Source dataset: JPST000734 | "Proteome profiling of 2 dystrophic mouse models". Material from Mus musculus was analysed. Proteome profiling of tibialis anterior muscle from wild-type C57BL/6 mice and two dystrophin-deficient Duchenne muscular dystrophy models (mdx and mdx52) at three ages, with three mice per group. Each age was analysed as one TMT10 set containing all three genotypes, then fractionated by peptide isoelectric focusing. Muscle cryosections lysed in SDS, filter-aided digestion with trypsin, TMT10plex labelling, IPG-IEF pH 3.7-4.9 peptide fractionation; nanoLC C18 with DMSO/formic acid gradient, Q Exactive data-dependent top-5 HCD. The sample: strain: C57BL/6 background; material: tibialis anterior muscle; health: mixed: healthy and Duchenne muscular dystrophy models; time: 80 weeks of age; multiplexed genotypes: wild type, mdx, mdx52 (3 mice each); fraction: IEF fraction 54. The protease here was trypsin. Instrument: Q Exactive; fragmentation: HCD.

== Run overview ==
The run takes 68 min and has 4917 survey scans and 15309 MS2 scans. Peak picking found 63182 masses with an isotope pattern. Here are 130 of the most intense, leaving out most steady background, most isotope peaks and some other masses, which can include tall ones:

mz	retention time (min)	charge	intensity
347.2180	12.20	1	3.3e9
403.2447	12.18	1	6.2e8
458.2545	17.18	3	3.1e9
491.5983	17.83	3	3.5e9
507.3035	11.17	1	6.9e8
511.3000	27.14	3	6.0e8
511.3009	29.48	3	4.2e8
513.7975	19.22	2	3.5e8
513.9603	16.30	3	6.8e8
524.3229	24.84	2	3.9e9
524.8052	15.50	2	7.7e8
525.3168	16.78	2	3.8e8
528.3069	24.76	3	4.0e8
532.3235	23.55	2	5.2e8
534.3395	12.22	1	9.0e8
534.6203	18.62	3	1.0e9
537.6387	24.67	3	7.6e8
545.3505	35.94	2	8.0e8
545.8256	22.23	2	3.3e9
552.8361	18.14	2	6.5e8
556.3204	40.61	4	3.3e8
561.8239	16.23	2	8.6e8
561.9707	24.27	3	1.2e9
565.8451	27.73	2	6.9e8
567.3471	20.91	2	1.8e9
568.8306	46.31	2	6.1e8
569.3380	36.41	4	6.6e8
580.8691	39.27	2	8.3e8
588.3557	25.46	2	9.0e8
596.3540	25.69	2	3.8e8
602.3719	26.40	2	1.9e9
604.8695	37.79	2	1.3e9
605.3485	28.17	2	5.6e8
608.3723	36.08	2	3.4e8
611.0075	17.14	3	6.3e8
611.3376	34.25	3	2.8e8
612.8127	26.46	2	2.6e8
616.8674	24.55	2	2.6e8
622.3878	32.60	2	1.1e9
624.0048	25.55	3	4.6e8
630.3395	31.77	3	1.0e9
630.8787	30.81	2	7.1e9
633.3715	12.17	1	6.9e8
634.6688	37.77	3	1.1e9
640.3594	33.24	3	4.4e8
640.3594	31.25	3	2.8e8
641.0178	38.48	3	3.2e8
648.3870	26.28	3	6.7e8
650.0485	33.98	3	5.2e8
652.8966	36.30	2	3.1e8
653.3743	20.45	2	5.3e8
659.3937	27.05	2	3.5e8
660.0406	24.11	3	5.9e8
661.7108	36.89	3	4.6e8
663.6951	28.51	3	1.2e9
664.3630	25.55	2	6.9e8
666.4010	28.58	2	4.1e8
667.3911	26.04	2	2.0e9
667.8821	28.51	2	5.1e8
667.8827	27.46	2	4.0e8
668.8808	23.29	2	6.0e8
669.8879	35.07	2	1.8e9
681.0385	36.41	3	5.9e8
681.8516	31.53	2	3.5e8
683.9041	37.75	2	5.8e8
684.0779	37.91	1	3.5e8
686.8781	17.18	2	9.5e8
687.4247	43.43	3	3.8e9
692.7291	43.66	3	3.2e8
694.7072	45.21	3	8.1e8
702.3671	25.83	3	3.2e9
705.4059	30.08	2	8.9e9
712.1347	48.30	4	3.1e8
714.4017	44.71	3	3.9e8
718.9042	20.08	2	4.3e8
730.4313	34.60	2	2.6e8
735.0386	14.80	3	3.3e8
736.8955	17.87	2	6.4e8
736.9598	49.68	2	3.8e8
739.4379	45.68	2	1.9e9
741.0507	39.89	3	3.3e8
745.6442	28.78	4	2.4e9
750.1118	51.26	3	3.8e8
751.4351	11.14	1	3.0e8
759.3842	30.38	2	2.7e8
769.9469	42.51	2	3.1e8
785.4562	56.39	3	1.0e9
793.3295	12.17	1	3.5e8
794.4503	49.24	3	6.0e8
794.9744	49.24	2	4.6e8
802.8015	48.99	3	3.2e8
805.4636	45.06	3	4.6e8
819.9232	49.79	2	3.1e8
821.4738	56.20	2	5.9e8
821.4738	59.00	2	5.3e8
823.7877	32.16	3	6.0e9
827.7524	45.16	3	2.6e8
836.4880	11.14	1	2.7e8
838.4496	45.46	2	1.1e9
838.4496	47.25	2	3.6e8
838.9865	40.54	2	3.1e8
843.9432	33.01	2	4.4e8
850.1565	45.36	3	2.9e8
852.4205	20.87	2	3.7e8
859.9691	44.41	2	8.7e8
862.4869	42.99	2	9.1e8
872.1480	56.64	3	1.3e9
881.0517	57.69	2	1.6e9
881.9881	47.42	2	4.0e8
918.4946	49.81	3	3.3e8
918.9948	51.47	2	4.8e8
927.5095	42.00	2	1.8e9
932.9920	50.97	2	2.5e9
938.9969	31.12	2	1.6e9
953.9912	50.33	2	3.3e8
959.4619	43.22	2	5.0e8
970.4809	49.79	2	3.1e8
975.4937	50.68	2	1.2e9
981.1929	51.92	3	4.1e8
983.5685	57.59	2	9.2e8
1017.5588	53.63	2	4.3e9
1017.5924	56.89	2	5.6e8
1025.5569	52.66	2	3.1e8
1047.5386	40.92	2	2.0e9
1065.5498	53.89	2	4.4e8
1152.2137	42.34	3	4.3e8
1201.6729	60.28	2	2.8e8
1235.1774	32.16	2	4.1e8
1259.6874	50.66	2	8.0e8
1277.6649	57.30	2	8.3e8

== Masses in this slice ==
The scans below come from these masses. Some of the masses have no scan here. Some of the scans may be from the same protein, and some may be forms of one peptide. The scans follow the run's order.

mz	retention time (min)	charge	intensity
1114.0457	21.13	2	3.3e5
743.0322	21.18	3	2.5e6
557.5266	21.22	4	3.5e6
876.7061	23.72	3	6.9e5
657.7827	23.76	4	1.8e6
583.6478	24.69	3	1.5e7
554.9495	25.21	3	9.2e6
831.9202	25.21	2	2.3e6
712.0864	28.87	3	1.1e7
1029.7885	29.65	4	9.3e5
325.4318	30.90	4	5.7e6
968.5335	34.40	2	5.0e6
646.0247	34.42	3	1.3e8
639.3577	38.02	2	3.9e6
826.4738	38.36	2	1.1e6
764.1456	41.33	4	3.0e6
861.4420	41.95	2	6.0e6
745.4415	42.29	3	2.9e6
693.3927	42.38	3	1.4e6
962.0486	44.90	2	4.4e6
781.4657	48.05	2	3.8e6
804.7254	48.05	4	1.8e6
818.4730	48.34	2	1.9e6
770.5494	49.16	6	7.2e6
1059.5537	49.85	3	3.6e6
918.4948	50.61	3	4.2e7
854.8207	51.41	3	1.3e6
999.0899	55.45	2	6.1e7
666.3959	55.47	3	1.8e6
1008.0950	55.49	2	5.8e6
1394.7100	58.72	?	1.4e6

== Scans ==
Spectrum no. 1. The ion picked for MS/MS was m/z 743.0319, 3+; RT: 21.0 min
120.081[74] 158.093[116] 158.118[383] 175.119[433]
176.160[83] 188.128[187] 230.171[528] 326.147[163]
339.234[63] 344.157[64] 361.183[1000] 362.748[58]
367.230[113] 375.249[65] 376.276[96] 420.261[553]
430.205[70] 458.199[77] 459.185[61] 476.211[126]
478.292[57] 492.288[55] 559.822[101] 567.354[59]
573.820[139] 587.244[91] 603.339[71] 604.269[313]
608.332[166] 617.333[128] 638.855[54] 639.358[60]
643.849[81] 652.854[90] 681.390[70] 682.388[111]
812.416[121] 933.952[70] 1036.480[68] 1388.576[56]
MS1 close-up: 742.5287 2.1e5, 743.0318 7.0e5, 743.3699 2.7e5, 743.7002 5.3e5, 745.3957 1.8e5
Proposed sequence: [+229.1629]-HK[+229.1629]DGSYSAFGDQN[+0.9840]GER (confidence 99%)
Protein: Murinoglobulin-1 (Mug1, P28665) (or a close relative)
Assignments:
ion	m/z
y1	175.119
y3	361.183
y4	476.211
y5	604.269
y13	1388.576
b1	367.230
b2²⁺	362.748
b3²⁺	420.261
b5²⁺	492.288
b6²⁺	573.820
b7²⁺	617.333
b8²⁺	652.854
b11²⁺	812.416
b13²⁺	933.952
y1-NH3	158.093
y3-NH3	344.157
y4-H2O	458.199
y4-NH3	459.185
y5-NH3	587.244
b7-H2O²⁺	608.332
b8-H2O²⁺	643.849
a1	339.234
immonium F	120.081
cleaved tag	230.171

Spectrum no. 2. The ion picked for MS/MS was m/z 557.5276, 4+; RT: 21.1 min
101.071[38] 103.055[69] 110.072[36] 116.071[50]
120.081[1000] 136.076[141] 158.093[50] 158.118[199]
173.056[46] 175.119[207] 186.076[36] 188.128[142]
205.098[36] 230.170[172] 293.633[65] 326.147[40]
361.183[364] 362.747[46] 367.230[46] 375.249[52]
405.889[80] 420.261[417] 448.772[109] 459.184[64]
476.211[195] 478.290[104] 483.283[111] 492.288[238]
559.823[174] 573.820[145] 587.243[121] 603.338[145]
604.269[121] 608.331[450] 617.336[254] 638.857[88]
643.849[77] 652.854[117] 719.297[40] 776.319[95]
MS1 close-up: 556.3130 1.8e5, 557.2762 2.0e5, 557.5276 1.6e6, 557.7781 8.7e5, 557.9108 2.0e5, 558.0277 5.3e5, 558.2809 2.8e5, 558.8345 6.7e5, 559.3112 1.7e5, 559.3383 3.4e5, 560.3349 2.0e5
The same neutral mass as scan 1, at another charge and at about the same time. Shared peaks include scan 1's b5²⁺, b6²⁺, b7²⁺, b8²⁺, y1, y3, y4 and y5.
Proposed sequence: [+229.1629]-HK[+229.1629]DGSYSAFGDQN[+0.9840]GER (confidence 99%)
Protein: Murinoglobulin-1 (Mug1, P28665) (or a close relative)
Assignments:
ion	m/z
y1	175.119
y3	361.183
y4	476.211
y5	604.269
y6	719.297
y7	776.319
b1	367.230
b2²⁺	362.747
b3²⁺	420.261
b4²⁺	448.772
b5²⁺	492.288
b6²⁺	573.820
b7²⁺	617.336
b8²⁺	652.854
y1-NH3	158.093
y4-NH3	459.184
y5-NH3	587.243
y5-H2O²⁺	293.633
b5-H2O²⁺	483.283
b7-H2O²⁺	608.331
b8-H2O²⁺	643.849
internal DG	173.056
internal FG	205.098
immonium Q	101.071
immonium H	110.072
immonium F	120.081
immonium Y	136.076
cleaved tag	230.170

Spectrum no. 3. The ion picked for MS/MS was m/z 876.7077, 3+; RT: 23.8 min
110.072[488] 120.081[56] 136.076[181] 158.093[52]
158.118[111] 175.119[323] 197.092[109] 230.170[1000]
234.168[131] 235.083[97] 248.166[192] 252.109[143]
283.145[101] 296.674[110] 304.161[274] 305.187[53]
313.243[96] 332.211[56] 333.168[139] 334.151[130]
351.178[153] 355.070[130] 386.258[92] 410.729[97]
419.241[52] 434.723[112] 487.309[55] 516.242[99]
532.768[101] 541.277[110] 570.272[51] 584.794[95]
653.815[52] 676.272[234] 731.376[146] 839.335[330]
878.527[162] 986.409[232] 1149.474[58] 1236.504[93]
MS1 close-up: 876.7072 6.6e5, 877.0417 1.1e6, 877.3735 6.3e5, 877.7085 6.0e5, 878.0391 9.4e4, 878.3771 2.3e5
Proposed sequence: VNHK[+229.1629]EEDSC[+57.0215]SYFYC[+57.0215]M[+15.9949]EER (confidence 85%)
Protein: Murinoglobulin-1 (Mug1, P28665)
Assignments:
ion	m/z
y1	175.119
y2	304.161
b3	351.178
b5²⁺	419.241
b7²⁺	541.277
b8²⁺	584.794
y1-NH3	158.093
y4-CH4SO	516.242
y5-CH4SO	676.272
y6-CH4SO	839.335
y7-CH4SO	986.409
y8-CH4SO	1149.474
y9-CH4SO	1236.504
b2-NH3	197.092
b3-H2O	333.168
b3-NH3	334.151
b5-NH3²⁺	410.729
b7-NH3²⁺	532.768
internal K[+229.1629]EED	731.376
immonium H	110.072
immonium F	120.081
immonium Y	136.076
cleaved tag	230.170

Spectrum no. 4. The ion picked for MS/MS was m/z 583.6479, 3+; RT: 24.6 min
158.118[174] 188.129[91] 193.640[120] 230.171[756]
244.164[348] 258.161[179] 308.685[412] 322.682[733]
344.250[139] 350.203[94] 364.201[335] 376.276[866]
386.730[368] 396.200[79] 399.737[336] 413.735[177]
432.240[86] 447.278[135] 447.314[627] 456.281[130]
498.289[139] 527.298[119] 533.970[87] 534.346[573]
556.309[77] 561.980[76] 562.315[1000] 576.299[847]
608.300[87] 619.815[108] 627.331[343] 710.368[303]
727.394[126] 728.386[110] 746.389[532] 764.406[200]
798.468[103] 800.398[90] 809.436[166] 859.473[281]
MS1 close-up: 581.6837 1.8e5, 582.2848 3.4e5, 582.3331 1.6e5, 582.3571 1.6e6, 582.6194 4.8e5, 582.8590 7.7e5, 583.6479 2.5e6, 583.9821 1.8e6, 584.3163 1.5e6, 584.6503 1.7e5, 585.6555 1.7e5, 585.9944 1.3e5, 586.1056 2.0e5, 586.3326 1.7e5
Proposed sequence: [+229.1629]-REEM[+15.9949]VLDD[-18.0106]SAK[+229.1629] (confidence 45%) / [+229.1629]-REEM[+15.9949]VLD[-18.0106]DSAK[+229.1629] (confidence 45%)
These differ only in where the modification sits.
Protein: Sarcoplasmic/endoplasmic reticulum calcium ATPase 1 (Atp2a1, Q8R429)
Assignments for the first candidate:
ion	m/z
y1	376.276
y2	447.314
y3	534.346
y5	746.389
y6	859.473
b1²⁺	193.640
b2²⁺	258.161
b3²⁺	322.682
b4²⁺	396.200
b8²⁺	608.300
y5-H2O	728.386
b2-NH3	498.289
b3-NH3	627.331
b4-CH4SO	727.394
precursor-CH4SO³⁺	562.315
cleaved tag	230.171

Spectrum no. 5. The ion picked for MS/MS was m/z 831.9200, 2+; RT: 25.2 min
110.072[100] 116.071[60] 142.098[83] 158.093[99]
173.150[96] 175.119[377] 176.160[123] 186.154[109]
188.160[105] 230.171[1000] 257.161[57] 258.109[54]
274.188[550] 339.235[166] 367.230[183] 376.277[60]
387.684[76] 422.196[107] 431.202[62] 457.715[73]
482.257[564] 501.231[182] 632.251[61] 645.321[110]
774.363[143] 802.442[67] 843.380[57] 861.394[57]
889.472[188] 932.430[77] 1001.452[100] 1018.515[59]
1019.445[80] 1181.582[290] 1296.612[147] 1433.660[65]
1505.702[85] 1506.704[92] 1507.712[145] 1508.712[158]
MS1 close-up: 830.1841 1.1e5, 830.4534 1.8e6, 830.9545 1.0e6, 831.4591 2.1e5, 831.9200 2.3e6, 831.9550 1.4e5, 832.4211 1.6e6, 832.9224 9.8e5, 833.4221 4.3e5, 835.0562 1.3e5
Proposed sequence: [+229.1629]-HDYESASLQEVR (confidence 99%)
Protein: Alpha-actinin-3 (Actn3, O88990)
Assignments:
ion	m/z
y1	175.119
y2	274.188
y7	802.442
y8	889.472
y9	1018.515
y10	1181.582
y11	1296.612
b1	367.230
b2	482.257
b3	645.321
b4	774.363
b5	861.394
b6	932.430
y1-NH3	158.093
y2-NH3	257.161
b5-H2O	843.380
b6-H2O²⁺	457.715
b7-H2O	1001.452
b7-H2O²⁺	501.231
a1	339.235
internal QE	258.109
immonium H	110.072
cleaved tag	230.171

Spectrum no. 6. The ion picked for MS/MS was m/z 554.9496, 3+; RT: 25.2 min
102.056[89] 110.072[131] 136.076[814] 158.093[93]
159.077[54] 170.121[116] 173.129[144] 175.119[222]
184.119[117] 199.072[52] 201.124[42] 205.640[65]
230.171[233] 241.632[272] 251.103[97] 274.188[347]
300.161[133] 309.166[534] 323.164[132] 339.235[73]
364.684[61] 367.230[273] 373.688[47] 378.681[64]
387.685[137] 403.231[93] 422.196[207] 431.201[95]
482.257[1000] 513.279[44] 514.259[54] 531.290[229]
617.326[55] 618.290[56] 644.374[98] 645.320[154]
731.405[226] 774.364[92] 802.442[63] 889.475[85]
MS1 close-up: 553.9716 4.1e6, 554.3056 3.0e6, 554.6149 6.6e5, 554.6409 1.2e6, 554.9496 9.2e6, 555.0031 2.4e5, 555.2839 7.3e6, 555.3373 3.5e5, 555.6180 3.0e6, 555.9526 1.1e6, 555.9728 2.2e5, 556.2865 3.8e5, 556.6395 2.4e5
The same neutral mass as scan 5, at another charge and at about the same time. Recurring here: that scan's b1, b2, b3, b4, y1, y2, y7 and y8.
Proposed sequence: [+229.1629]-HDYESASLQEVR (confidence 99%)
Protein: Alpha-actinin-3 (Actn3, O88990)
Assignments:
ion	m/z
y1	175.119
y2	274.188
y3	403.231
y4	531.290
y5	644.374
y6	731.405
y7	802.442
y8	889.475
b1	367.230
b1²⁺	184.119
b2	482.257
b2²⁺	241.632
b3	645.320
b3²⁺	323.164
b4	774.364
b4²⁺	387.685
b5²⁺	431.201
y1-NH3	158.093
y4-H2O	513.279
y4-NH3	514.259
b4-H2O²⁺	378.681
b5-H2O²⁺	422.196
a1	339.235
a3	617.326
internal SA	159.077
internal SL-CO	173.129
internal SL	201.124
immonium E	102.056
immonium H	110.072
immonium Y	136.076
cleaved tag	230.171

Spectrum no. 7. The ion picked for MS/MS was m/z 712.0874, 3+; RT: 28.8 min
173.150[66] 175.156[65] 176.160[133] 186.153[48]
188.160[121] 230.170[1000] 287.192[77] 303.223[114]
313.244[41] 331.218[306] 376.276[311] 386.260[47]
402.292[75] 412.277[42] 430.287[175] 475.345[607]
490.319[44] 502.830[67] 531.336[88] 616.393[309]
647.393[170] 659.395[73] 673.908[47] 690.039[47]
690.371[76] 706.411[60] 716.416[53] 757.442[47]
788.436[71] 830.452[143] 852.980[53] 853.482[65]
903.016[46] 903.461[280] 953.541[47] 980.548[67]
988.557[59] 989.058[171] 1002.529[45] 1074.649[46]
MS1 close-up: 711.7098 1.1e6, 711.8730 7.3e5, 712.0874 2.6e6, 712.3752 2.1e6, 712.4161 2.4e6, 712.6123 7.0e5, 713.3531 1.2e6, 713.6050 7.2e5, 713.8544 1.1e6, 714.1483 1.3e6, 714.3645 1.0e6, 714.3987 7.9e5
Proposed sequence: [+229.1629]-TVTQEDVQK[+229.1629]GDVK[+229.1629] (confidence 99%)
Protein: Xin actin-binding repeat-containing protein 2 (Xirp2, Q4U4S6)
Assignments:
ion	m/z
y1	376.276
y2	475.345
y4	647.393
y5²⁺	502.830
y7²⁺	616.393
y8²⁺	673.908
y11²⁺	852.980
b1	331.218
b2	430.287
b3	531.336
b4	659.395
b5	788.436
b6	903.461
b7	1002.529
b11²⁺	830.452
b2-H2O	412.277
a1	303.223
a2	402.292
precursor-NH3³⁺	706.411
cleaved tag	230.170
y11²⁺ iso1	853.482

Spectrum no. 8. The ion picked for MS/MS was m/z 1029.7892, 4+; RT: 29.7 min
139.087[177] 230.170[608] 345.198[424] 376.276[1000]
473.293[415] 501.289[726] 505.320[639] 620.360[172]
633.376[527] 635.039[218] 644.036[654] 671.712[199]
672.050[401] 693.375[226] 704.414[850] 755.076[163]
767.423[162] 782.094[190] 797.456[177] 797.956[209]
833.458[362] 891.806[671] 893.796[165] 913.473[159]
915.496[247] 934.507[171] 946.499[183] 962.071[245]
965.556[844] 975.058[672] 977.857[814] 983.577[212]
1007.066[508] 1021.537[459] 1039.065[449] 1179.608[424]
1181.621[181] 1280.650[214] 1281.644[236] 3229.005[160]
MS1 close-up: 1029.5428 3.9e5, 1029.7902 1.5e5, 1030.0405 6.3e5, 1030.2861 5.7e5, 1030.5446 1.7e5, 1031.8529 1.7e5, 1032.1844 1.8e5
Proposed sequence: [+229.1629]-DGVPGQERPK[+229.1629]APPAAM[+15.9949]PSTSTEGVTGTSTEAQEK[+229.1629] at M+1 (confidence 98%)
Protein: Microtubule-associated protein (Map4, A0A0G2JFH2)
Assignments:
ion	m/z
y1	376.276
y2	505.320
y3	633.376
y4	704.414
y5	833.458
y6	934.507
y7	1021.537
y9	1179.608
y10	1280.650
b1	345.198
b3	501.289
b11²⁺	797.456
b14³⁺	620.360
b15²⁺	965.556
b15³⁺	644.036
b16²⁺	1039.065
b19²⁺	1181.621
b22³⁺	893.796
a3	473.293
cleaved tag	230.170
b11²⁺ iso1	797.956
y10 iso1	1281.644

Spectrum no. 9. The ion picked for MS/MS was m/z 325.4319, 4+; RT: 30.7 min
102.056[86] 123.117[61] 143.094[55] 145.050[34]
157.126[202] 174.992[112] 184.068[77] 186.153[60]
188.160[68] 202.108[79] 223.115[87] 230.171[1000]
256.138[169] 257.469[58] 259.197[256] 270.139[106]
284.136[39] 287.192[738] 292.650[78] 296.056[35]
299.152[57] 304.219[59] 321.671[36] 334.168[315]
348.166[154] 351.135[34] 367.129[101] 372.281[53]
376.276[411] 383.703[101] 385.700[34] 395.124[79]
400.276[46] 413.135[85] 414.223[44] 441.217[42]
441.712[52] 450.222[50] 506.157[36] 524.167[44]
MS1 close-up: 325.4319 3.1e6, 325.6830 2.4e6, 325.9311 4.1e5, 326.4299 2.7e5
Proposed sequence: unidentified

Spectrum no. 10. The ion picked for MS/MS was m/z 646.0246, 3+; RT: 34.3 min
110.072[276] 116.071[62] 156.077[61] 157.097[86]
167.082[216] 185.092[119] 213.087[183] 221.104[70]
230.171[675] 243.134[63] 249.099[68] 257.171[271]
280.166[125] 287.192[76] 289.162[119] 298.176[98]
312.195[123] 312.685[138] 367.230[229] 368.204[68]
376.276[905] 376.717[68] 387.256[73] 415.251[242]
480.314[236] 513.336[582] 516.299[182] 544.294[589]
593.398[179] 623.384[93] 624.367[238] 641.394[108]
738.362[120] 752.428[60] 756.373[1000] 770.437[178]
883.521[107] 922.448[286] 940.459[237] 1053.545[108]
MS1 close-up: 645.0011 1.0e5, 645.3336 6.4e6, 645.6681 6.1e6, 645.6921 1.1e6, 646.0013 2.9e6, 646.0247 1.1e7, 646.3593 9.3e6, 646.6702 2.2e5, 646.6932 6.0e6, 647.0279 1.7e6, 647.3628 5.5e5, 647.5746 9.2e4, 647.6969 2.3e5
Proposed sequence: [+229.1629]-GQEPDPSLLEQHK[+229.1629] (confidence 99%)
Protein: Pre-B-cell leukemia transcription factor-interacting protein 1 (Pbxip1, Q3TVI8)
Assignments:
ion	m/z
y1	376.276
y2	513.336
y2²⁺	257.171
y3	641.394
y4	770.437
y5	883.521
b1	287.192
b2	415.251
b3	544.294
b5	756.373
b7	940.459
b8	1053.545
y3-H2O	623.384
y3-NH3	624.367
y3-NH3²⁺	312.685
y4-H2O	752.428
y4-H2O²⁺	376.717
b5-H2O	738.362
b7-H2O	922.448
a2	387.256
a3	516.299
internal PS-CO	157.097
internal PS-H2O	167.082
internal PS	185.092
internal PD	213.087
internal LE	243.134
internal PSL-H2O	280.166
internal PSL	298.176
immonium H	110.072
cleaved tag	230.171

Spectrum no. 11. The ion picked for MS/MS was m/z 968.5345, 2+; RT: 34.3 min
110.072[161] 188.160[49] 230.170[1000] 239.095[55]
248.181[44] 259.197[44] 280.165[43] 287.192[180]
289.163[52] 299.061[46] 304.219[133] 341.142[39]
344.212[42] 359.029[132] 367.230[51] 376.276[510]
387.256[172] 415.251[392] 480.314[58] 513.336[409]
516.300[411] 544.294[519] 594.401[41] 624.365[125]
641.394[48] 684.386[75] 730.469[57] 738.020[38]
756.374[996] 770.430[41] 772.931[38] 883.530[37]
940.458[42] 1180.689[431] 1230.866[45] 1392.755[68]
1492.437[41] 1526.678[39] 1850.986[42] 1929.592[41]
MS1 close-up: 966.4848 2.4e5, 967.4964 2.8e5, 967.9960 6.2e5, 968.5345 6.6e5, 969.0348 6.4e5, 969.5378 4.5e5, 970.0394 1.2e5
The same neutral mass as scan 10, in a different charge state and at about the same time. The peaks in common include scan 10's b2, b3, b5, b7, y1, y2, y3 and y4.
Proposed sequence: [+229.1629]-GQEPDPSLLEQHK[+229.1629] (confidence 99%)
Protein: Pre-B-cell leukemia transcription factor-interacting protein 1 (Pbxip1, Q3TVI8)
Assignments:
ion	m/z
y1	376.276
y2	513.336
y3	641.394
y4	770.430
y8	1180.689
b1	287.192
b2	415.251
b3	544.294
b5	756.374
b7	940.458
y3-NH3	624.365
a1	259.197
a2	387.256
a3	516.300
immonium H	110.072
cleaved tag	230.170

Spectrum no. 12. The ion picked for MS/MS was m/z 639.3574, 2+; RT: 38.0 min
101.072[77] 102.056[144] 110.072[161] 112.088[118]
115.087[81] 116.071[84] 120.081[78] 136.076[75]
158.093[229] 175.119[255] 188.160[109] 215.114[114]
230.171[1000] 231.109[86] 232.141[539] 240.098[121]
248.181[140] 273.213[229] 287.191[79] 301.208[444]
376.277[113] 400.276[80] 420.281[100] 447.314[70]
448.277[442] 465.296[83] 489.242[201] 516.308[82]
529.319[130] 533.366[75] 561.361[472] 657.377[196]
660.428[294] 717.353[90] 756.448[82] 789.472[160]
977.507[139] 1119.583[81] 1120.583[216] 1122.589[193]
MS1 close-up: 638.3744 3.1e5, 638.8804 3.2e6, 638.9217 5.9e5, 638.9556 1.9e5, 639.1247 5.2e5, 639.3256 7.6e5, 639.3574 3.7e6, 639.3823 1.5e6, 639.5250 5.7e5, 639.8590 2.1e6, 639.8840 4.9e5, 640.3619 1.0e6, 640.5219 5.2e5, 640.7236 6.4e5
Proposed sequence: [+229.1629]-AFLVEQEGR (confidence 99%)
Protein: E3 ubiquitin-protein ligase TRIM7 (Trim7, Q923T7)
Assignments:
ion	m/z
y1	175.119
y2	232.141
y4	489.242
y6	717.353
y8	977.507
b1	301.208
b2	448.277
b3	561.361
b4	660.428
b5	789.472
y1-NH3	158.093
y2-NH3	215.114
a1	273.213
a2	420.281
a3	533.366
immonium Q	101.072
immonium E	102.056
immonium R-NH3	112.088
immonium F	120.081
cleaved tag	230.171

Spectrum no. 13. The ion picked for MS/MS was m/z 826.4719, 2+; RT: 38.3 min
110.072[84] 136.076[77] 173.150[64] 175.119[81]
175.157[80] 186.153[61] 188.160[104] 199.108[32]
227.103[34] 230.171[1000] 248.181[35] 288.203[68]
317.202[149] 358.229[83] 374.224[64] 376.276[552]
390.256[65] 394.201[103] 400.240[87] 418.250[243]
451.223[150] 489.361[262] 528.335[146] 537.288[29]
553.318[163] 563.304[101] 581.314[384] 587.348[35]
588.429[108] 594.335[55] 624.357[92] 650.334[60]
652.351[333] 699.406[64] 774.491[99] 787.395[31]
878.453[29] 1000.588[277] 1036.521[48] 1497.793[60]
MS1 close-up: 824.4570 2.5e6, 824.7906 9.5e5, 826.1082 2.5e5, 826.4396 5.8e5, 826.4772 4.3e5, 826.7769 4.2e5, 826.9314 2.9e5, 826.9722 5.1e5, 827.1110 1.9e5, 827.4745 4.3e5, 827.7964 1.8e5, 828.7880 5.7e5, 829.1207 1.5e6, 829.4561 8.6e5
Proposed sequence: [+229.1629]-STYAPEGEVLK[+229.1629] (confidence 99%)
Protein: Sarcoplasmic/endoplasmic reticulum calcium ATPase 1 (Atp2a1, Q8R429)
Assignments:
ion	m/z
y1	376.276
y2	489.361
y3	588.429
y5	774.491
y7	1000.588
b1	317.202
b2	418.250
b3	581.314
b4	652.351
b6	878.453
b2-H2O	400.240
b3-H2O	563.304
a2	390.256
a3	553.318
a4	624.357
internal PE-CO	199.108
internal PE	227.103
immonium Y	136.076
cleaved tag	230.171

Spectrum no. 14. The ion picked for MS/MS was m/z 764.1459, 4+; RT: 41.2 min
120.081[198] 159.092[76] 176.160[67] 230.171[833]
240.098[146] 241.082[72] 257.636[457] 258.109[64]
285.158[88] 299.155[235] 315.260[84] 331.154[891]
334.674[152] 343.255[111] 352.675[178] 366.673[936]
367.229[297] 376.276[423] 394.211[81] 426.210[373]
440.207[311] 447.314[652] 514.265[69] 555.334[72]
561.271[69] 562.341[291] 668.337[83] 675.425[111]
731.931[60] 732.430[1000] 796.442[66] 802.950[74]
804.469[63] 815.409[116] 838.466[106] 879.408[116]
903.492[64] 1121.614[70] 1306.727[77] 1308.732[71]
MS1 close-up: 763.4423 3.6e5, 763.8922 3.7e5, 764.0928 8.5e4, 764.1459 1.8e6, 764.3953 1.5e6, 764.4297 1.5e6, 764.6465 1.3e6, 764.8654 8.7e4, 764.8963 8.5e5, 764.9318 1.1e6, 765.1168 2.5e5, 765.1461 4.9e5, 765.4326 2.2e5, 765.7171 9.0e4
Proposed sequence: [+229.1629]-HM[+15.9949]M[+15.9949]AFIEQEANEK[+229.1629]AEEIDAK[+229.1629] (confidence 99%)
Protein: V-type proton ATPase subunit E 1 (Atp6v1e1, P50518) (or a close relative)
Assignments:
ion	m/z
y1	376.276
y2	447.314
y3	562.341
y4	675.425
y5	804.469
y10²⁺	802.950
y11²⁺	838.466
b1	367.229
b2	514.265
b2²⁺	257.636
b3²⁺	331.154
b4²⁺	366.673
b5	879.408
b5²⁺	440.207
b7²⁺	561.271
b4-CH4SO	668.337
b5-CH4SO	815.409
internal EQ-H2O	240.098
internal EQ	258.109
immonium F	120.081
cleaved tag	230.171

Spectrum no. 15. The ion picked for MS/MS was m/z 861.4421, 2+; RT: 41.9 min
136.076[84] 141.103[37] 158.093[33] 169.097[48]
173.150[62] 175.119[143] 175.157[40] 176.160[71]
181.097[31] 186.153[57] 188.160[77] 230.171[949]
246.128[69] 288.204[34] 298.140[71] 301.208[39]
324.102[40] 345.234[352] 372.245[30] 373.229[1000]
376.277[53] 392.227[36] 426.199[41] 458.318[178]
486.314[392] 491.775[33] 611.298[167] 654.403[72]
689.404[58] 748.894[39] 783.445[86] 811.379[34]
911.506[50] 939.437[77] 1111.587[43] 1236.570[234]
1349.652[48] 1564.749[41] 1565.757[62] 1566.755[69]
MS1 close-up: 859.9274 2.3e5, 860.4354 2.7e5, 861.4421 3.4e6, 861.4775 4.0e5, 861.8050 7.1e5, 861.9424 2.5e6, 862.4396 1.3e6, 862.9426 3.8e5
Proposed sequence: [+229.1629]-E[+14.0157]LPAEQAEYC[+57.0215]IR (confidence 90%)
Protein: Alpha-actinin-3 (Actn3, O88990)
Assignments:
ion	m/z
y1	175.119
y2	288.204
y4	611.298
y6	811.379
y7	939.437
y10	1236.570
y11	1349.652
b1	373.229
b2	486.314
b4	654.403
b5	783.445
b6	911.506
b8	1111.587
y1-NH3	158.093
a1	345.234
a2	458.318
internal PA-CO	141.103
internal PA	169.097
internal PAE	298.140
internal YC[+57.0215]	324.102
internal PAEQ	426.199
immonium Y	136.076
cleaved tag	230.171

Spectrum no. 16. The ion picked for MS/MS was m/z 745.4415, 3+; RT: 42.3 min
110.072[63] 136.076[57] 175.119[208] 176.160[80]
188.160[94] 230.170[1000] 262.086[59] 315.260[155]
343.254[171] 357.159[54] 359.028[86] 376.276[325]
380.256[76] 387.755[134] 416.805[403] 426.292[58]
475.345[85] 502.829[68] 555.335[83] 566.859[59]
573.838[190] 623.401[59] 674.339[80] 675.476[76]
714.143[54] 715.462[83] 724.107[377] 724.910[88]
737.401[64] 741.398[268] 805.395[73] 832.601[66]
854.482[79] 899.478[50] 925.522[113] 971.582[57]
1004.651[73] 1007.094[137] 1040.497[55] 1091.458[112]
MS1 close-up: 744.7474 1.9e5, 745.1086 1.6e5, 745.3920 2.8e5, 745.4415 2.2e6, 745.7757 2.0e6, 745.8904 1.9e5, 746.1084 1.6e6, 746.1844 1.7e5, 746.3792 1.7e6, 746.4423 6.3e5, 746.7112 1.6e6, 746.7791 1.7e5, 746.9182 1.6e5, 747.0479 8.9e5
Proposed sequence: [+229.1629]-LM[+15.9949]EADIAIQGDK[+229.1629]VK[+229.1629] (confidence 99%)
Protein: Spectrin beta chain, erythrocytic (Sptb, P15508)
Assignments:
ion	m/z
y1	376.276
y2	475.345
y3	832.601
y3²⁺	416.805
y5	1004.651
y5²⁺	502.829
y6²⁺	566.859
y7²⁺	623.401
y9²⁺	715.462
b1	343.254
b5	805.395
b2-CH4SO	426.292
b3-CH4SO	555.335
b5-CH4SO	741.398
b6-CH4SO	854.482
b7-CH4SO	925.522
a1	315.260
precursor-CH4SO³⁺	724.107
cleaved tag	230.170

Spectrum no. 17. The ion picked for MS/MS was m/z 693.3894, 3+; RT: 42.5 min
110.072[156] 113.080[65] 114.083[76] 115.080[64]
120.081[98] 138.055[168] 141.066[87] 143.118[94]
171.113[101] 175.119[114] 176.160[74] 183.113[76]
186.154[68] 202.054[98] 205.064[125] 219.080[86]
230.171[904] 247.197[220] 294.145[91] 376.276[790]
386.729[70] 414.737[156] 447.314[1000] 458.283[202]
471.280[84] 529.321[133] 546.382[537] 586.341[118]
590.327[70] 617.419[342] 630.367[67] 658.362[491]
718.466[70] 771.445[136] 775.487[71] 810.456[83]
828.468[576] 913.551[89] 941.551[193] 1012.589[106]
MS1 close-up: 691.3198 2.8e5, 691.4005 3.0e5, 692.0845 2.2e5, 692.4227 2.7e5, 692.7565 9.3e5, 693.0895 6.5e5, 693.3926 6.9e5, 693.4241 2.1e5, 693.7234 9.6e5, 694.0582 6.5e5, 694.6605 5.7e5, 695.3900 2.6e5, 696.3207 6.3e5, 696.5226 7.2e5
Proposed sequence: [+229.1629]-K[+100.0160]AEIGIAM[+15.9949]GSGTAVAK[+229.1629] (confidence 90%)
Protein: Sarcoplasmic/endoplasmic reticulum calcium ATPase 1 (Atp2a1, Q8R429) (or a close relative)
Assignments:
ion	m/z
y1	376.276
y2	447.314
y3	546.382
y4	617.419
y5	718.466
y6	775.487
b1	458.283
b2	529.321
b3	658.362
b4	771.445
b5	828.468
b5²⁺	414.737
b6	941.551
b6²⁺	471.280
b7	1012.589
b5-H2O	810.456
a3	630.367
a6	913.551
internal IG-CO	143.118
internal IG	171.113
internal M[+15.9949]G	205.064
internal AM[+15.9949]	219.080
cleaved tag	230.171

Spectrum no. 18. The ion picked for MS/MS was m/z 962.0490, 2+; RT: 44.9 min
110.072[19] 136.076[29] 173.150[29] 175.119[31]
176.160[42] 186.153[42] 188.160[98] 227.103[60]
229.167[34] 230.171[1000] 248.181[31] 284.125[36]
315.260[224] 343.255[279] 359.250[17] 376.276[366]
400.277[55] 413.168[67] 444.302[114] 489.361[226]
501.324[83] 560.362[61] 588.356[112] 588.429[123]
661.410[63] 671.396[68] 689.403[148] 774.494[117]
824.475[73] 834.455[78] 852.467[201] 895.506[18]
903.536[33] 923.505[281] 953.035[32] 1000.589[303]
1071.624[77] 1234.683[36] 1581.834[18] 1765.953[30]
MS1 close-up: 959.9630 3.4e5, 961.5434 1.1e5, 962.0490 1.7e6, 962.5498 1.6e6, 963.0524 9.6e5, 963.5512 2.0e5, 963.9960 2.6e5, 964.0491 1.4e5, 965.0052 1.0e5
Against scan 13, this peptide measures about 271.15 Da heavier. Recurring here: scan 13's y1, y2, y3, y5 and y7. Moved by the same mass: that scan's b1 to 588.356 (b4 here), b2 to 689.403 (b5 here), b3 to 852.467 (b6 here), b4 to 923.505 (b7 here).
Proposed sequence: [+229.1629]-ITGSTYAPEGEVLK[+229.1629] (confidence 99%)
Protein: Sarcoplasmic/endoplasmic reticulum calcium ATPase 1 (Atp2a1, Q8R429)
Assignments:
ion	m/z
y1	376.276
y2	489.361
y3	588.429
y5	774.494
y6	903.536
y7	1000.589
y8	1071.624
y9	1234.683
b1	343.255
b2	444.302
b3	501.324
b4	588.356
b5	689.403
b6	852.467
b7	923.505
y1-NH3	359.250
b5-H2O	671.396
b6-H2O	834.455
a1	315.260
a4	560.362
a5	661.410
a6	824.475
a7	895.506
precursor-H2O²⁺	953.035
internal PE	227.103
internal PEG	284.125
internal PEGE	413.168
immonium Y	136.076
cleaved tag	230.171

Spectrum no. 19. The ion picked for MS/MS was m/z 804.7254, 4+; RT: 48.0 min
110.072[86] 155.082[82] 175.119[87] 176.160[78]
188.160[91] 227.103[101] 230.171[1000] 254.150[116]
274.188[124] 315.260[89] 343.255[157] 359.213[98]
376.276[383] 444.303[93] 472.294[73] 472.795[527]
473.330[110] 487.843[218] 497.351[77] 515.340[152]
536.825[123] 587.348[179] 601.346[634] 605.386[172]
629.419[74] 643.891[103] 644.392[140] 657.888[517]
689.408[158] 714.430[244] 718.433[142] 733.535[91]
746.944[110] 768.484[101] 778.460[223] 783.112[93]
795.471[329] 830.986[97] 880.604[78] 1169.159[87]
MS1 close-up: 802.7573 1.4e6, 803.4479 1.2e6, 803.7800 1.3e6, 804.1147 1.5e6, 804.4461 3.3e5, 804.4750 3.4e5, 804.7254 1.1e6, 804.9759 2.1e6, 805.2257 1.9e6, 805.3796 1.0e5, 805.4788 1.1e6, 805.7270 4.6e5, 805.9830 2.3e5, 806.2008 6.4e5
Proposed sequence: [+229.1629]-ELK[+229.1629]DQELIQAPGPESELFK[+229.1629]K[+229.1629] (confidence 99%)
Protein: Microtubule-associated protein (Map4, A0A0G2JFH2)
Assignments:
ion	m/z
y1	376.276
y2	733.535
y3	880.604
y4²⁺	497.351
y6²⁺	605.386
y8²⁺	718.433
y9²⁺	746.944
y10²⁺	795.471
y11²⁺	830.986
b1	359.213
b2	472.294
b4²⁺	472.795
b5²⁺	536.825
b6²⁺	601.346
b7²⁺	657.888
b8²⁺	714.430
b9²⁺	778.460
a2	444.303
internal PG	155.082
internal PE	227.103
cleaved tag	230.171

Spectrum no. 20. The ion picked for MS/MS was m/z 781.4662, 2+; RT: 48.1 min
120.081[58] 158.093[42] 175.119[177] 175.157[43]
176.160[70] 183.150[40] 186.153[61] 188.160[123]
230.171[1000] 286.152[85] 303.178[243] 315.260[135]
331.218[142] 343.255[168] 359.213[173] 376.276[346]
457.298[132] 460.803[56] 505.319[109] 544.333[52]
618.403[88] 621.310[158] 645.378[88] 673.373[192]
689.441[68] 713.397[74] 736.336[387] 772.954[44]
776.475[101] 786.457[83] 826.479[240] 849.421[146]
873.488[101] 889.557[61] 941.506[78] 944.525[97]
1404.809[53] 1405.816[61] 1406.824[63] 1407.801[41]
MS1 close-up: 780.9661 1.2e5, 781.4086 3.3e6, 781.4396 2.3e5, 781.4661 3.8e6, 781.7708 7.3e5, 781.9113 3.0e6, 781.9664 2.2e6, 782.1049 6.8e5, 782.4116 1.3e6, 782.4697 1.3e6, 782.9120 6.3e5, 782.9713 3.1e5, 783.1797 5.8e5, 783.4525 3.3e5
Proposed sequence: [+229.1629]-LNSELSALEK[+229.1629] (confidence 99%)
Protein: RB1-inducible coiled-coil protein 1 (Rb1cc1, Q9ESK9)
Assignments:
ion	m/z
y1	376.276
y2	505.319
y3	618.403
y4	689.441
y5	776.475
y6	889.557
b1	343.255
b2	457.298
b3	544.333
b4	673.373
b5	786.457
b6	873.488
b7	944.525
a1	315.260
a4	645.378
precursor-NH3²⁺	772.954
cleaved tag	230.171
Probable co-eluting peptide: [+229.1629]-EFDDLPLAEQR [z=2] - y1 175.119, y2 303.178, b3 621.310, y6 713.397, b4 736.336, y7 826.479, b5 849.421, y8 941.506

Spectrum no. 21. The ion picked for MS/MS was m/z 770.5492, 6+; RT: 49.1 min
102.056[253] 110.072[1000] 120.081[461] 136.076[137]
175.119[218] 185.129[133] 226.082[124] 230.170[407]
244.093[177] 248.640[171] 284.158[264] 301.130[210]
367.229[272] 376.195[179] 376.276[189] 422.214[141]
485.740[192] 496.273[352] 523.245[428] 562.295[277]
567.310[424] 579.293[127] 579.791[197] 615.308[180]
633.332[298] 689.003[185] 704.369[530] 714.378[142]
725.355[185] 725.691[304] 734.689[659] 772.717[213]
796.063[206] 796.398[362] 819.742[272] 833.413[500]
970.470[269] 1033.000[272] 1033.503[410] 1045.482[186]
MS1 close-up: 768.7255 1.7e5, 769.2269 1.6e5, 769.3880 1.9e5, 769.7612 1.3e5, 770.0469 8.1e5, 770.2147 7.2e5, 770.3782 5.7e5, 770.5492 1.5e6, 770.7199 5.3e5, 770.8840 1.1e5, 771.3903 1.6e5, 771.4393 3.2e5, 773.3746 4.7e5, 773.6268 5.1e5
Proposed sequence: [+229.1629]-HEAFESDLAAHQDRVEHIAALAQELNELDYHEAASVNSR at M+3 (confidence 95%)
Protein: Alpha-actinin-3 (Actn3, O88990)
Assignments:
ion	m/z
y1	175.119
y3	376.195
y5	562.295
y6	633.332
y7	704.369
y8	833.413
y9	970.470
y9²⁺	485.740
b1	367.229
b2	496.273
b2²⁺	248.640
b3	567.310
b3²⁺	284.158
b4	714.378
b5²⁺	422.214
b7	1045.482
b7²⁺	523.245
b8²⁺	579.791
b9²⁺	615.308
b16²⁺	1033.000
b16³⁺	689.003
b17³⁺	734.689
b19³⁺	796.063
b20³⁺	819.742
internal LA	185.129
internal QD	244.093
internal YH	301.130
immonium E	102.056
immonium H	110.072
immonium F	120.081
immonium Y	136.076
cleaved tag	230.170
b19³⁺ iso1	796.398
b16²⁺ iso1	1033.503

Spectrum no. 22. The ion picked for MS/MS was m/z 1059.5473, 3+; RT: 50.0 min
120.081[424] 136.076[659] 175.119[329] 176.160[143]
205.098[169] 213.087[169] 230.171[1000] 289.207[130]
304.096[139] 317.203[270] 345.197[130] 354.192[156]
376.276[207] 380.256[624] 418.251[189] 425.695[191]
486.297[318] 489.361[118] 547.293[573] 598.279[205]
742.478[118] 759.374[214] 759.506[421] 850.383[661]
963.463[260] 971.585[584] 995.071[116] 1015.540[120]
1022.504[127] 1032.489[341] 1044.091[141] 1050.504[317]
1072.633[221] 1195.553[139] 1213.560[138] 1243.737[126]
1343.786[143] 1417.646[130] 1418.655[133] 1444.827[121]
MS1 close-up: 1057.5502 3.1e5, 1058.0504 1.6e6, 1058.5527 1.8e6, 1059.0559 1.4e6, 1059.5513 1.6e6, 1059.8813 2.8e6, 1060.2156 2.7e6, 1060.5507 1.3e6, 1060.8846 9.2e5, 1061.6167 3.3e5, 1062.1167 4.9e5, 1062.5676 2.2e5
Proposed sequence: [+229.1629]-STEE[+14.0157]C[+57.0215]LSYFGVSETTGLTPDQVK[+229.1629]R (confidence 90%)
Protein: Sarcoplasmic/endoplasmic reticulum calcium ATPase 1 (Atp2a1, Q8R429)
Assignments:
ion	m/z
y1	175.119
y4	759.506
y4²⁺	380.256
y6	971.585
y6²⁺	486.297
y7	1072.633
y10	1343.786
y11	1444.827
b1	317.203
b2	418.251
b3	547.293
b5	850.383
b6	963.463
b7	1050.504
b8	1213.560
b10	1417.646
y4-NH3	742.478
b7-H2O	1032.489
b8-H2O	1195.553
a1	289.207
a7	1022.504
internal FG	205.098
internal PD	213.087
internal E[+14.0157]C[+57.0215]	304.096
immonium F	120.081
immonium Y	136.076
cleaved tag	230.171
b10 iso1	1418.655

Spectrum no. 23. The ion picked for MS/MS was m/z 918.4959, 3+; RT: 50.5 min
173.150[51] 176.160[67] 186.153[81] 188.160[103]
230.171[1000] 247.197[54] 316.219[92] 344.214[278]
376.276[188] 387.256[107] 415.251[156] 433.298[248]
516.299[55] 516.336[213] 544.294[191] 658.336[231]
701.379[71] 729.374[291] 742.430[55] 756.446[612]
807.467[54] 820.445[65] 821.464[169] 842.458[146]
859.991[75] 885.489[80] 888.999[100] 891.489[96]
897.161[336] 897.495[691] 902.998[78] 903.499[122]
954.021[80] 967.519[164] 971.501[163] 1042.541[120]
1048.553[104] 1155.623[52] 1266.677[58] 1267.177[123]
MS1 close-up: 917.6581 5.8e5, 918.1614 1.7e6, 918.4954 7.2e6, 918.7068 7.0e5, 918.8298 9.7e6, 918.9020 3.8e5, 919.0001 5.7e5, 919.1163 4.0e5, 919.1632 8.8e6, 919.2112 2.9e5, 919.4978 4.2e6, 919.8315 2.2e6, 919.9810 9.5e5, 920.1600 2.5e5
Proposed sequence: [+229.1629]-NAENAIEALK[+229.1629]EYEPE[+14.0157]M[+15.9949]GK[+229.1629] (confidence 80%) / [+229.1629]-NAENAIEALK[+229.1629]EYEP[+15.9949]E[+14.0157]MGK[+229.1629] (confidence 10%)
These differ only in where the modification sits.
Protein: Sarcoplasmic/endoplasmic reticulum calcium ATPase 1 (Atp2a1, Q8R429) (or a close relative)
Assignments for the first candidate:
ion	m/z
y1	376.276
y2	433.298
y5	820.445
b1	344.214
b2	415.251
b3	544.294
b4	658.336
b5	729.374
b6	842.458
b7	971.501
b8	1042.541
b9	1155.623
b11²⁺	821.464
b12²⁺	902.998
b13²⁺	967.519
y3-CH4SO	516.336
y5-CH4SO	756.446
y6-CH4SO	885.489
y7-CH4SO	1048.553
a1	316.219
a2	387.256
a3	516.299
a5	701.379
precursor-CH4SO³⁺	897.161
cleaved tag	230.171
precursor-CH4SO³⁺ iso1	897.495
b12²⁺ iso1	903.499

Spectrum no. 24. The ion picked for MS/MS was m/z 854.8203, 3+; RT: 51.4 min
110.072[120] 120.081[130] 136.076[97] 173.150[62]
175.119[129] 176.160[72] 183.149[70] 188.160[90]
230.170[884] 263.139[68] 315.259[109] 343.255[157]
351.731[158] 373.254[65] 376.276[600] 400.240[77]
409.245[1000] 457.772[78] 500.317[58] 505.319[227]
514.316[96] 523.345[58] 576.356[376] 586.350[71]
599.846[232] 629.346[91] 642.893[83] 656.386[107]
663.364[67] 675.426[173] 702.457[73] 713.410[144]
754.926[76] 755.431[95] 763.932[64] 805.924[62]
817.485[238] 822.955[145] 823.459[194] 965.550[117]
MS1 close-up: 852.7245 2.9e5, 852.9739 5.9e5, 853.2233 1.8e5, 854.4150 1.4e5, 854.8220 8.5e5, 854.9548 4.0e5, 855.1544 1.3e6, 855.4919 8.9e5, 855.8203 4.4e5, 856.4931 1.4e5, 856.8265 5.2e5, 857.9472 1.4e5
Proposed sequence: [+229.1629]-K[+229.1629]DDPIGNLNTAFE[+14.0157]VAEK[+229.1629] (confidence 90%)
Protein: Alpha-actinin-3 (Actn3, O88990)
Assignments:
ion	m/z
y1	376.276
y2	505.319
y3	576.356
y4	675.426
y6	965.550
b2	702.457
b2²⁺	351.731
b3	817.485
b3²⁺	409.245
b4²⁺	457.772
b5²⁺	514.316
b7²⁺	599.846
b8²⁺	656.386
b9²⁺	713.410
b10²⁺	763.932
b3-H2O²⁺	400.240
b10-H2O²⁺	754.926
immonium F	120.081
cleaved tag	230.170
b10-H2O²⁺ iso1	755.431

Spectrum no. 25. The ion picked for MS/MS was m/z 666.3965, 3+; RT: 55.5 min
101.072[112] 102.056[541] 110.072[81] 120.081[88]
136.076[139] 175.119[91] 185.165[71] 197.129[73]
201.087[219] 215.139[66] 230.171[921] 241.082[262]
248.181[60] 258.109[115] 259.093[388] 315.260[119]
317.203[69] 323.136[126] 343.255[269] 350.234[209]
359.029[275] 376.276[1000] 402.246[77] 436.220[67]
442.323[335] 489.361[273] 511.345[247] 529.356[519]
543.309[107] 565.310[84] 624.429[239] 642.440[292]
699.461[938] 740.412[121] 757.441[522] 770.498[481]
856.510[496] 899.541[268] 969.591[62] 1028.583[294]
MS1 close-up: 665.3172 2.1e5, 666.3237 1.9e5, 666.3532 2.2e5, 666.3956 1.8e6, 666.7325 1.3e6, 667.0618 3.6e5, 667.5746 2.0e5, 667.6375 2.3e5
Proposed sequence: [+229.1629]-LVSIGAEEIVD[-18.0106]GNLK[+229.1629] (confidence 85%)
Protein: Alpha-actinin-3 (Actn3, O88990)
Assignments:
ion	m/z
y1	376.276
y2	489.361
y5	757.441
y6	856.510
y7	969.591
b1	343.255
b2	442.323
b3	529.356
b4	642.440
b5	699.461
b6	770.498
b7	899.541
b8	1028.583
y5-NH3	740.412
b3-H2O	511.345
b4-H2O	624.429
a1	315.260
internal AE	201.087
internal EE-H2O	241.082
internal GAE	258.109
internal EE	259.093
immonium E	102.056
cleaved tag	230.171

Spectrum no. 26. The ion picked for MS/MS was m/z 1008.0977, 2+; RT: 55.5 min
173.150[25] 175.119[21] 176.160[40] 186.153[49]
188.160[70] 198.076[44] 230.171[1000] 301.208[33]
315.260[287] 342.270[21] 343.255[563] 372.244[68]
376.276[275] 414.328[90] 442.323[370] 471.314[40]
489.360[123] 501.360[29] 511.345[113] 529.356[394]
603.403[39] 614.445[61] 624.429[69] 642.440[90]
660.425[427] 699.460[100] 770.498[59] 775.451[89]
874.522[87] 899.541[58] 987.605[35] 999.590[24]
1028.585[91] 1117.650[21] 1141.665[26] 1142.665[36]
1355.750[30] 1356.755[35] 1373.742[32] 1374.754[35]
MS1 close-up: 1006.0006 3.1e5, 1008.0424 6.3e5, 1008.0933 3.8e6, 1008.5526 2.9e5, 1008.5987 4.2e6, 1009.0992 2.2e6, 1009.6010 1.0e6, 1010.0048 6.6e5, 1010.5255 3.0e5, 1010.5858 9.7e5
Against scan 25, this peptide measures about 18.01 Da heavier. The peaks in common include scan 25's b3, b4, b5, b6, b7, b8, y1 and y2. Shifted by that mass: scan 25's y5 to 775.451, y6 to 874.522, y7 to 987.605.
Proposed sequence: [+229.1629]-LVSIGAEEIVDGNLK[+229.1629] (confidence 99%)
Protein: Alpha-actinin-3 (Actn3, O88990)
Assignments:
ion	m/z
y1	376.276
y2	489.360
y3	603.403
y4	660.425
y5	775.451
y6	874.522
y7	987.605
y11	1373.742
b1	343.255
b2	442.323
b3	529.356
b4	642.440
b5	699.460
b6	770.498
b7	899.541
b8	1028.585
b9	1141.665
b3-H2O	511.345
b4-H2O	624.429
a1	315.260
a2	414.328
a3	501.360
a4	614.445
precursor-NH3²⁺	999.590
cleaved tag	230.171
b9 iso1	1142.665
y11 iso1	1374.754

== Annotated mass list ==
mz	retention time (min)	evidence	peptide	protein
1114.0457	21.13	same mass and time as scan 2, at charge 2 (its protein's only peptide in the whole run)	[+229.1629]-HK[+229.1629]DGSYSAFGDQN[+0.9840]GER	Mug1 (or a close relative) (rests on one peptide)
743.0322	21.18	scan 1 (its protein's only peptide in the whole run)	[+229.1629]-HK[+229.1629]DGSYSAFGDQN[+0.9840]GER	Mug1 (or a close relative) (rests on one peptide)
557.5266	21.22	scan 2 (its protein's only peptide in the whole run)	[+229.1629]-HK[+229.1629]DGSYSAFGDQN[+0.9840]GER	Mug1 (or a close relative) (rests on one peptide)
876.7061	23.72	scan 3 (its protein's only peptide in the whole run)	VNHK[+229.1629]EEDSC[+57.0215]SYFYC[+57.0215]M[+15.9949]EER	Mug1 (rests on one peptide)
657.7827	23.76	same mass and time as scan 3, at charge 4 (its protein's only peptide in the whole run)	VNHK[+229.1629]EEDSC[+57.0215]SYFYC[+57.0215]M[+15.9949]EER	Mug1 (rests on one peptide)
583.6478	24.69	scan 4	[+229.1629]-REEM[+15.9949]VLDD[-18.0106]SAK[+229.1629] (site uncertain)	Atp2a1
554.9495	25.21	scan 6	[+229.1629]-HDYESASLQEVR	Actn3
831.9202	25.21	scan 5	[+229.1629]-HDYESASLQEVR	Actn3
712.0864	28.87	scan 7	[+229.1629]-TVTQEDVQK[+229.1629]GDVK[+229.1629]	Xirp2
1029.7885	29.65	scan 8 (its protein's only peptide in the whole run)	[+229.1629]-DGVPGQERPK[+229.1629]APPAAM[+15.9949]PSTSTEGVTGTSTEAQEK[+229.1629] at M+1	Map4 (rests on one peptide)
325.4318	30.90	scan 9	unknown	-
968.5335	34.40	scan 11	[+229.1629]-GQEPDPSLLEQHK[+229.1629]	Pbxip1
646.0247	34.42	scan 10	[+229.1629]-GQEPDPSLLEQHK[+229.1629]	Pbxip1
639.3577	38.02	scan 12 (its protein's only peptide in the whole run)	[+229.1629]-AFLVEQEGR	Trim7 (rests on one peptide)
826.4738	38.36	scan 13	[+229.1629]-STYAPEGEVLK[+229.1629]	Atp2a1
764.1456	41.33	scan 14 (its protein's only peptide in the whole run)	[+229.1629]-HM[+15.9949]M[+15.9949]AFIEQEANEK[+229.1629]AEEIDAK[+229.1629]	Atp6v1e1 (or a close relative) (rests on one peptide)
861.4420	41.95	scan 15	[+229.1629]-E[+14.0157]LPAEQAEYC[+57.0215]IR	Actn3
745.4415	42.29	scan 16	[+229.1629]-LM[+15.9949]EADIAIQGDK[+229.1629]VK[+229.1629]	Sptb
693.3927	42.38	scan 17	[+229.1629]-K[+100.0160]AEIGIAM[+15.9949]GSGTAVAK[+229.1629]	Atp2a1 (or a close relative)
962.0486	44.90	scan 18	[+229.1629]-ITGSTYAPEGEVLK[+229.1629]	Atp2a1
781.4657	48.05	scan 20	[+229.1629]-LNSELSALEK[+229.1629]	Rb1cc1
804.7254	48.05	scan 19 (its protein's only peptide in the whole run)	[+229.1629]-ELK[+229.1629]DQELIQAPGPESELFK[+229.1629]K[+229.1629]	Map4 (rests on one peptide)
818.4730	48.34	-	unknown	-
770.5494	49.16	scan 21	[+229.1629]-HEAFESDLAAHQDRVEHIAALAQELNELDYHEAASVNSR at M+3	Actn3
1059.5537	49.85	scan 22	[+229.1629]-STEE[+14.0157]C[+57.0215]LSYFGVSETTGLTPDQVK[+229.1629]R	Atp2a1
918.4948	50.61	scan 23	[+229.1629]-NAENAIEALK[+229.1629]EYEPE[+14.0157]M[+15.9949]GK[+229.1629] (site uncertain)	Atp2a1 (or a close relative)
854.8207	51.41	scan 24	[+229.1629]-K[+229.1629]DDPIGNLNTAFE[+14.0157]VAEK[+229.1629]	Actn3
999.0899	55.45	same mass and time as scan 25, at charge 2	[+229.1629]-LVSIGAEEIVD[-18.0106]GNLK[+229.1629]	Actn3
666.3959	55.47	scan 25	[+229.1629]-LVSIGAEEIVD[-18.0106]GNLK[+229.1629]	Actn3
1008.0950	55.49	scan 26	[+229.1629]-LVSIGAEEIVDGNLK[+229.1629]	Actn3
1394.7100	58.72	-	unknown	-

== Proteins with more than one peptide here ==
- Scans 1, 2 and 3: 2 peptides of Murinoglobulin-1 (Mug1, P28665). These scans cover residues 413-430 and 1022-1037 of its 1476 residues. 1 of the peptides could also come from a close relative.
- Scans 4, 13, 17, 18, 22 and 23: 6 peptides of Sarcoplasmic/endoplasmic reticulum calcium ATPase 1 (Atp2a1, Q8R429). These scans cover residues 8-31, 111-128, 384-397, 573-583 and 713-728 of its 994 residues. 2 of the peptides could also come from a close relative.
- Scans 5, 6, 15, 21, 24, 25 and 26: 5 peptides of Alpha-actinin-3 (Actn3, O88990). These scans cover residues 120-134, 211-227, 433-444, 450-488 and 859-870 of its 900 residues.
- Scans 8 and 19: 2 peptides of Microtubule-associated protein (Map4, A0A0G2JFH2). These scans cover residues 367-386 and 801-834 of its 1441 residues.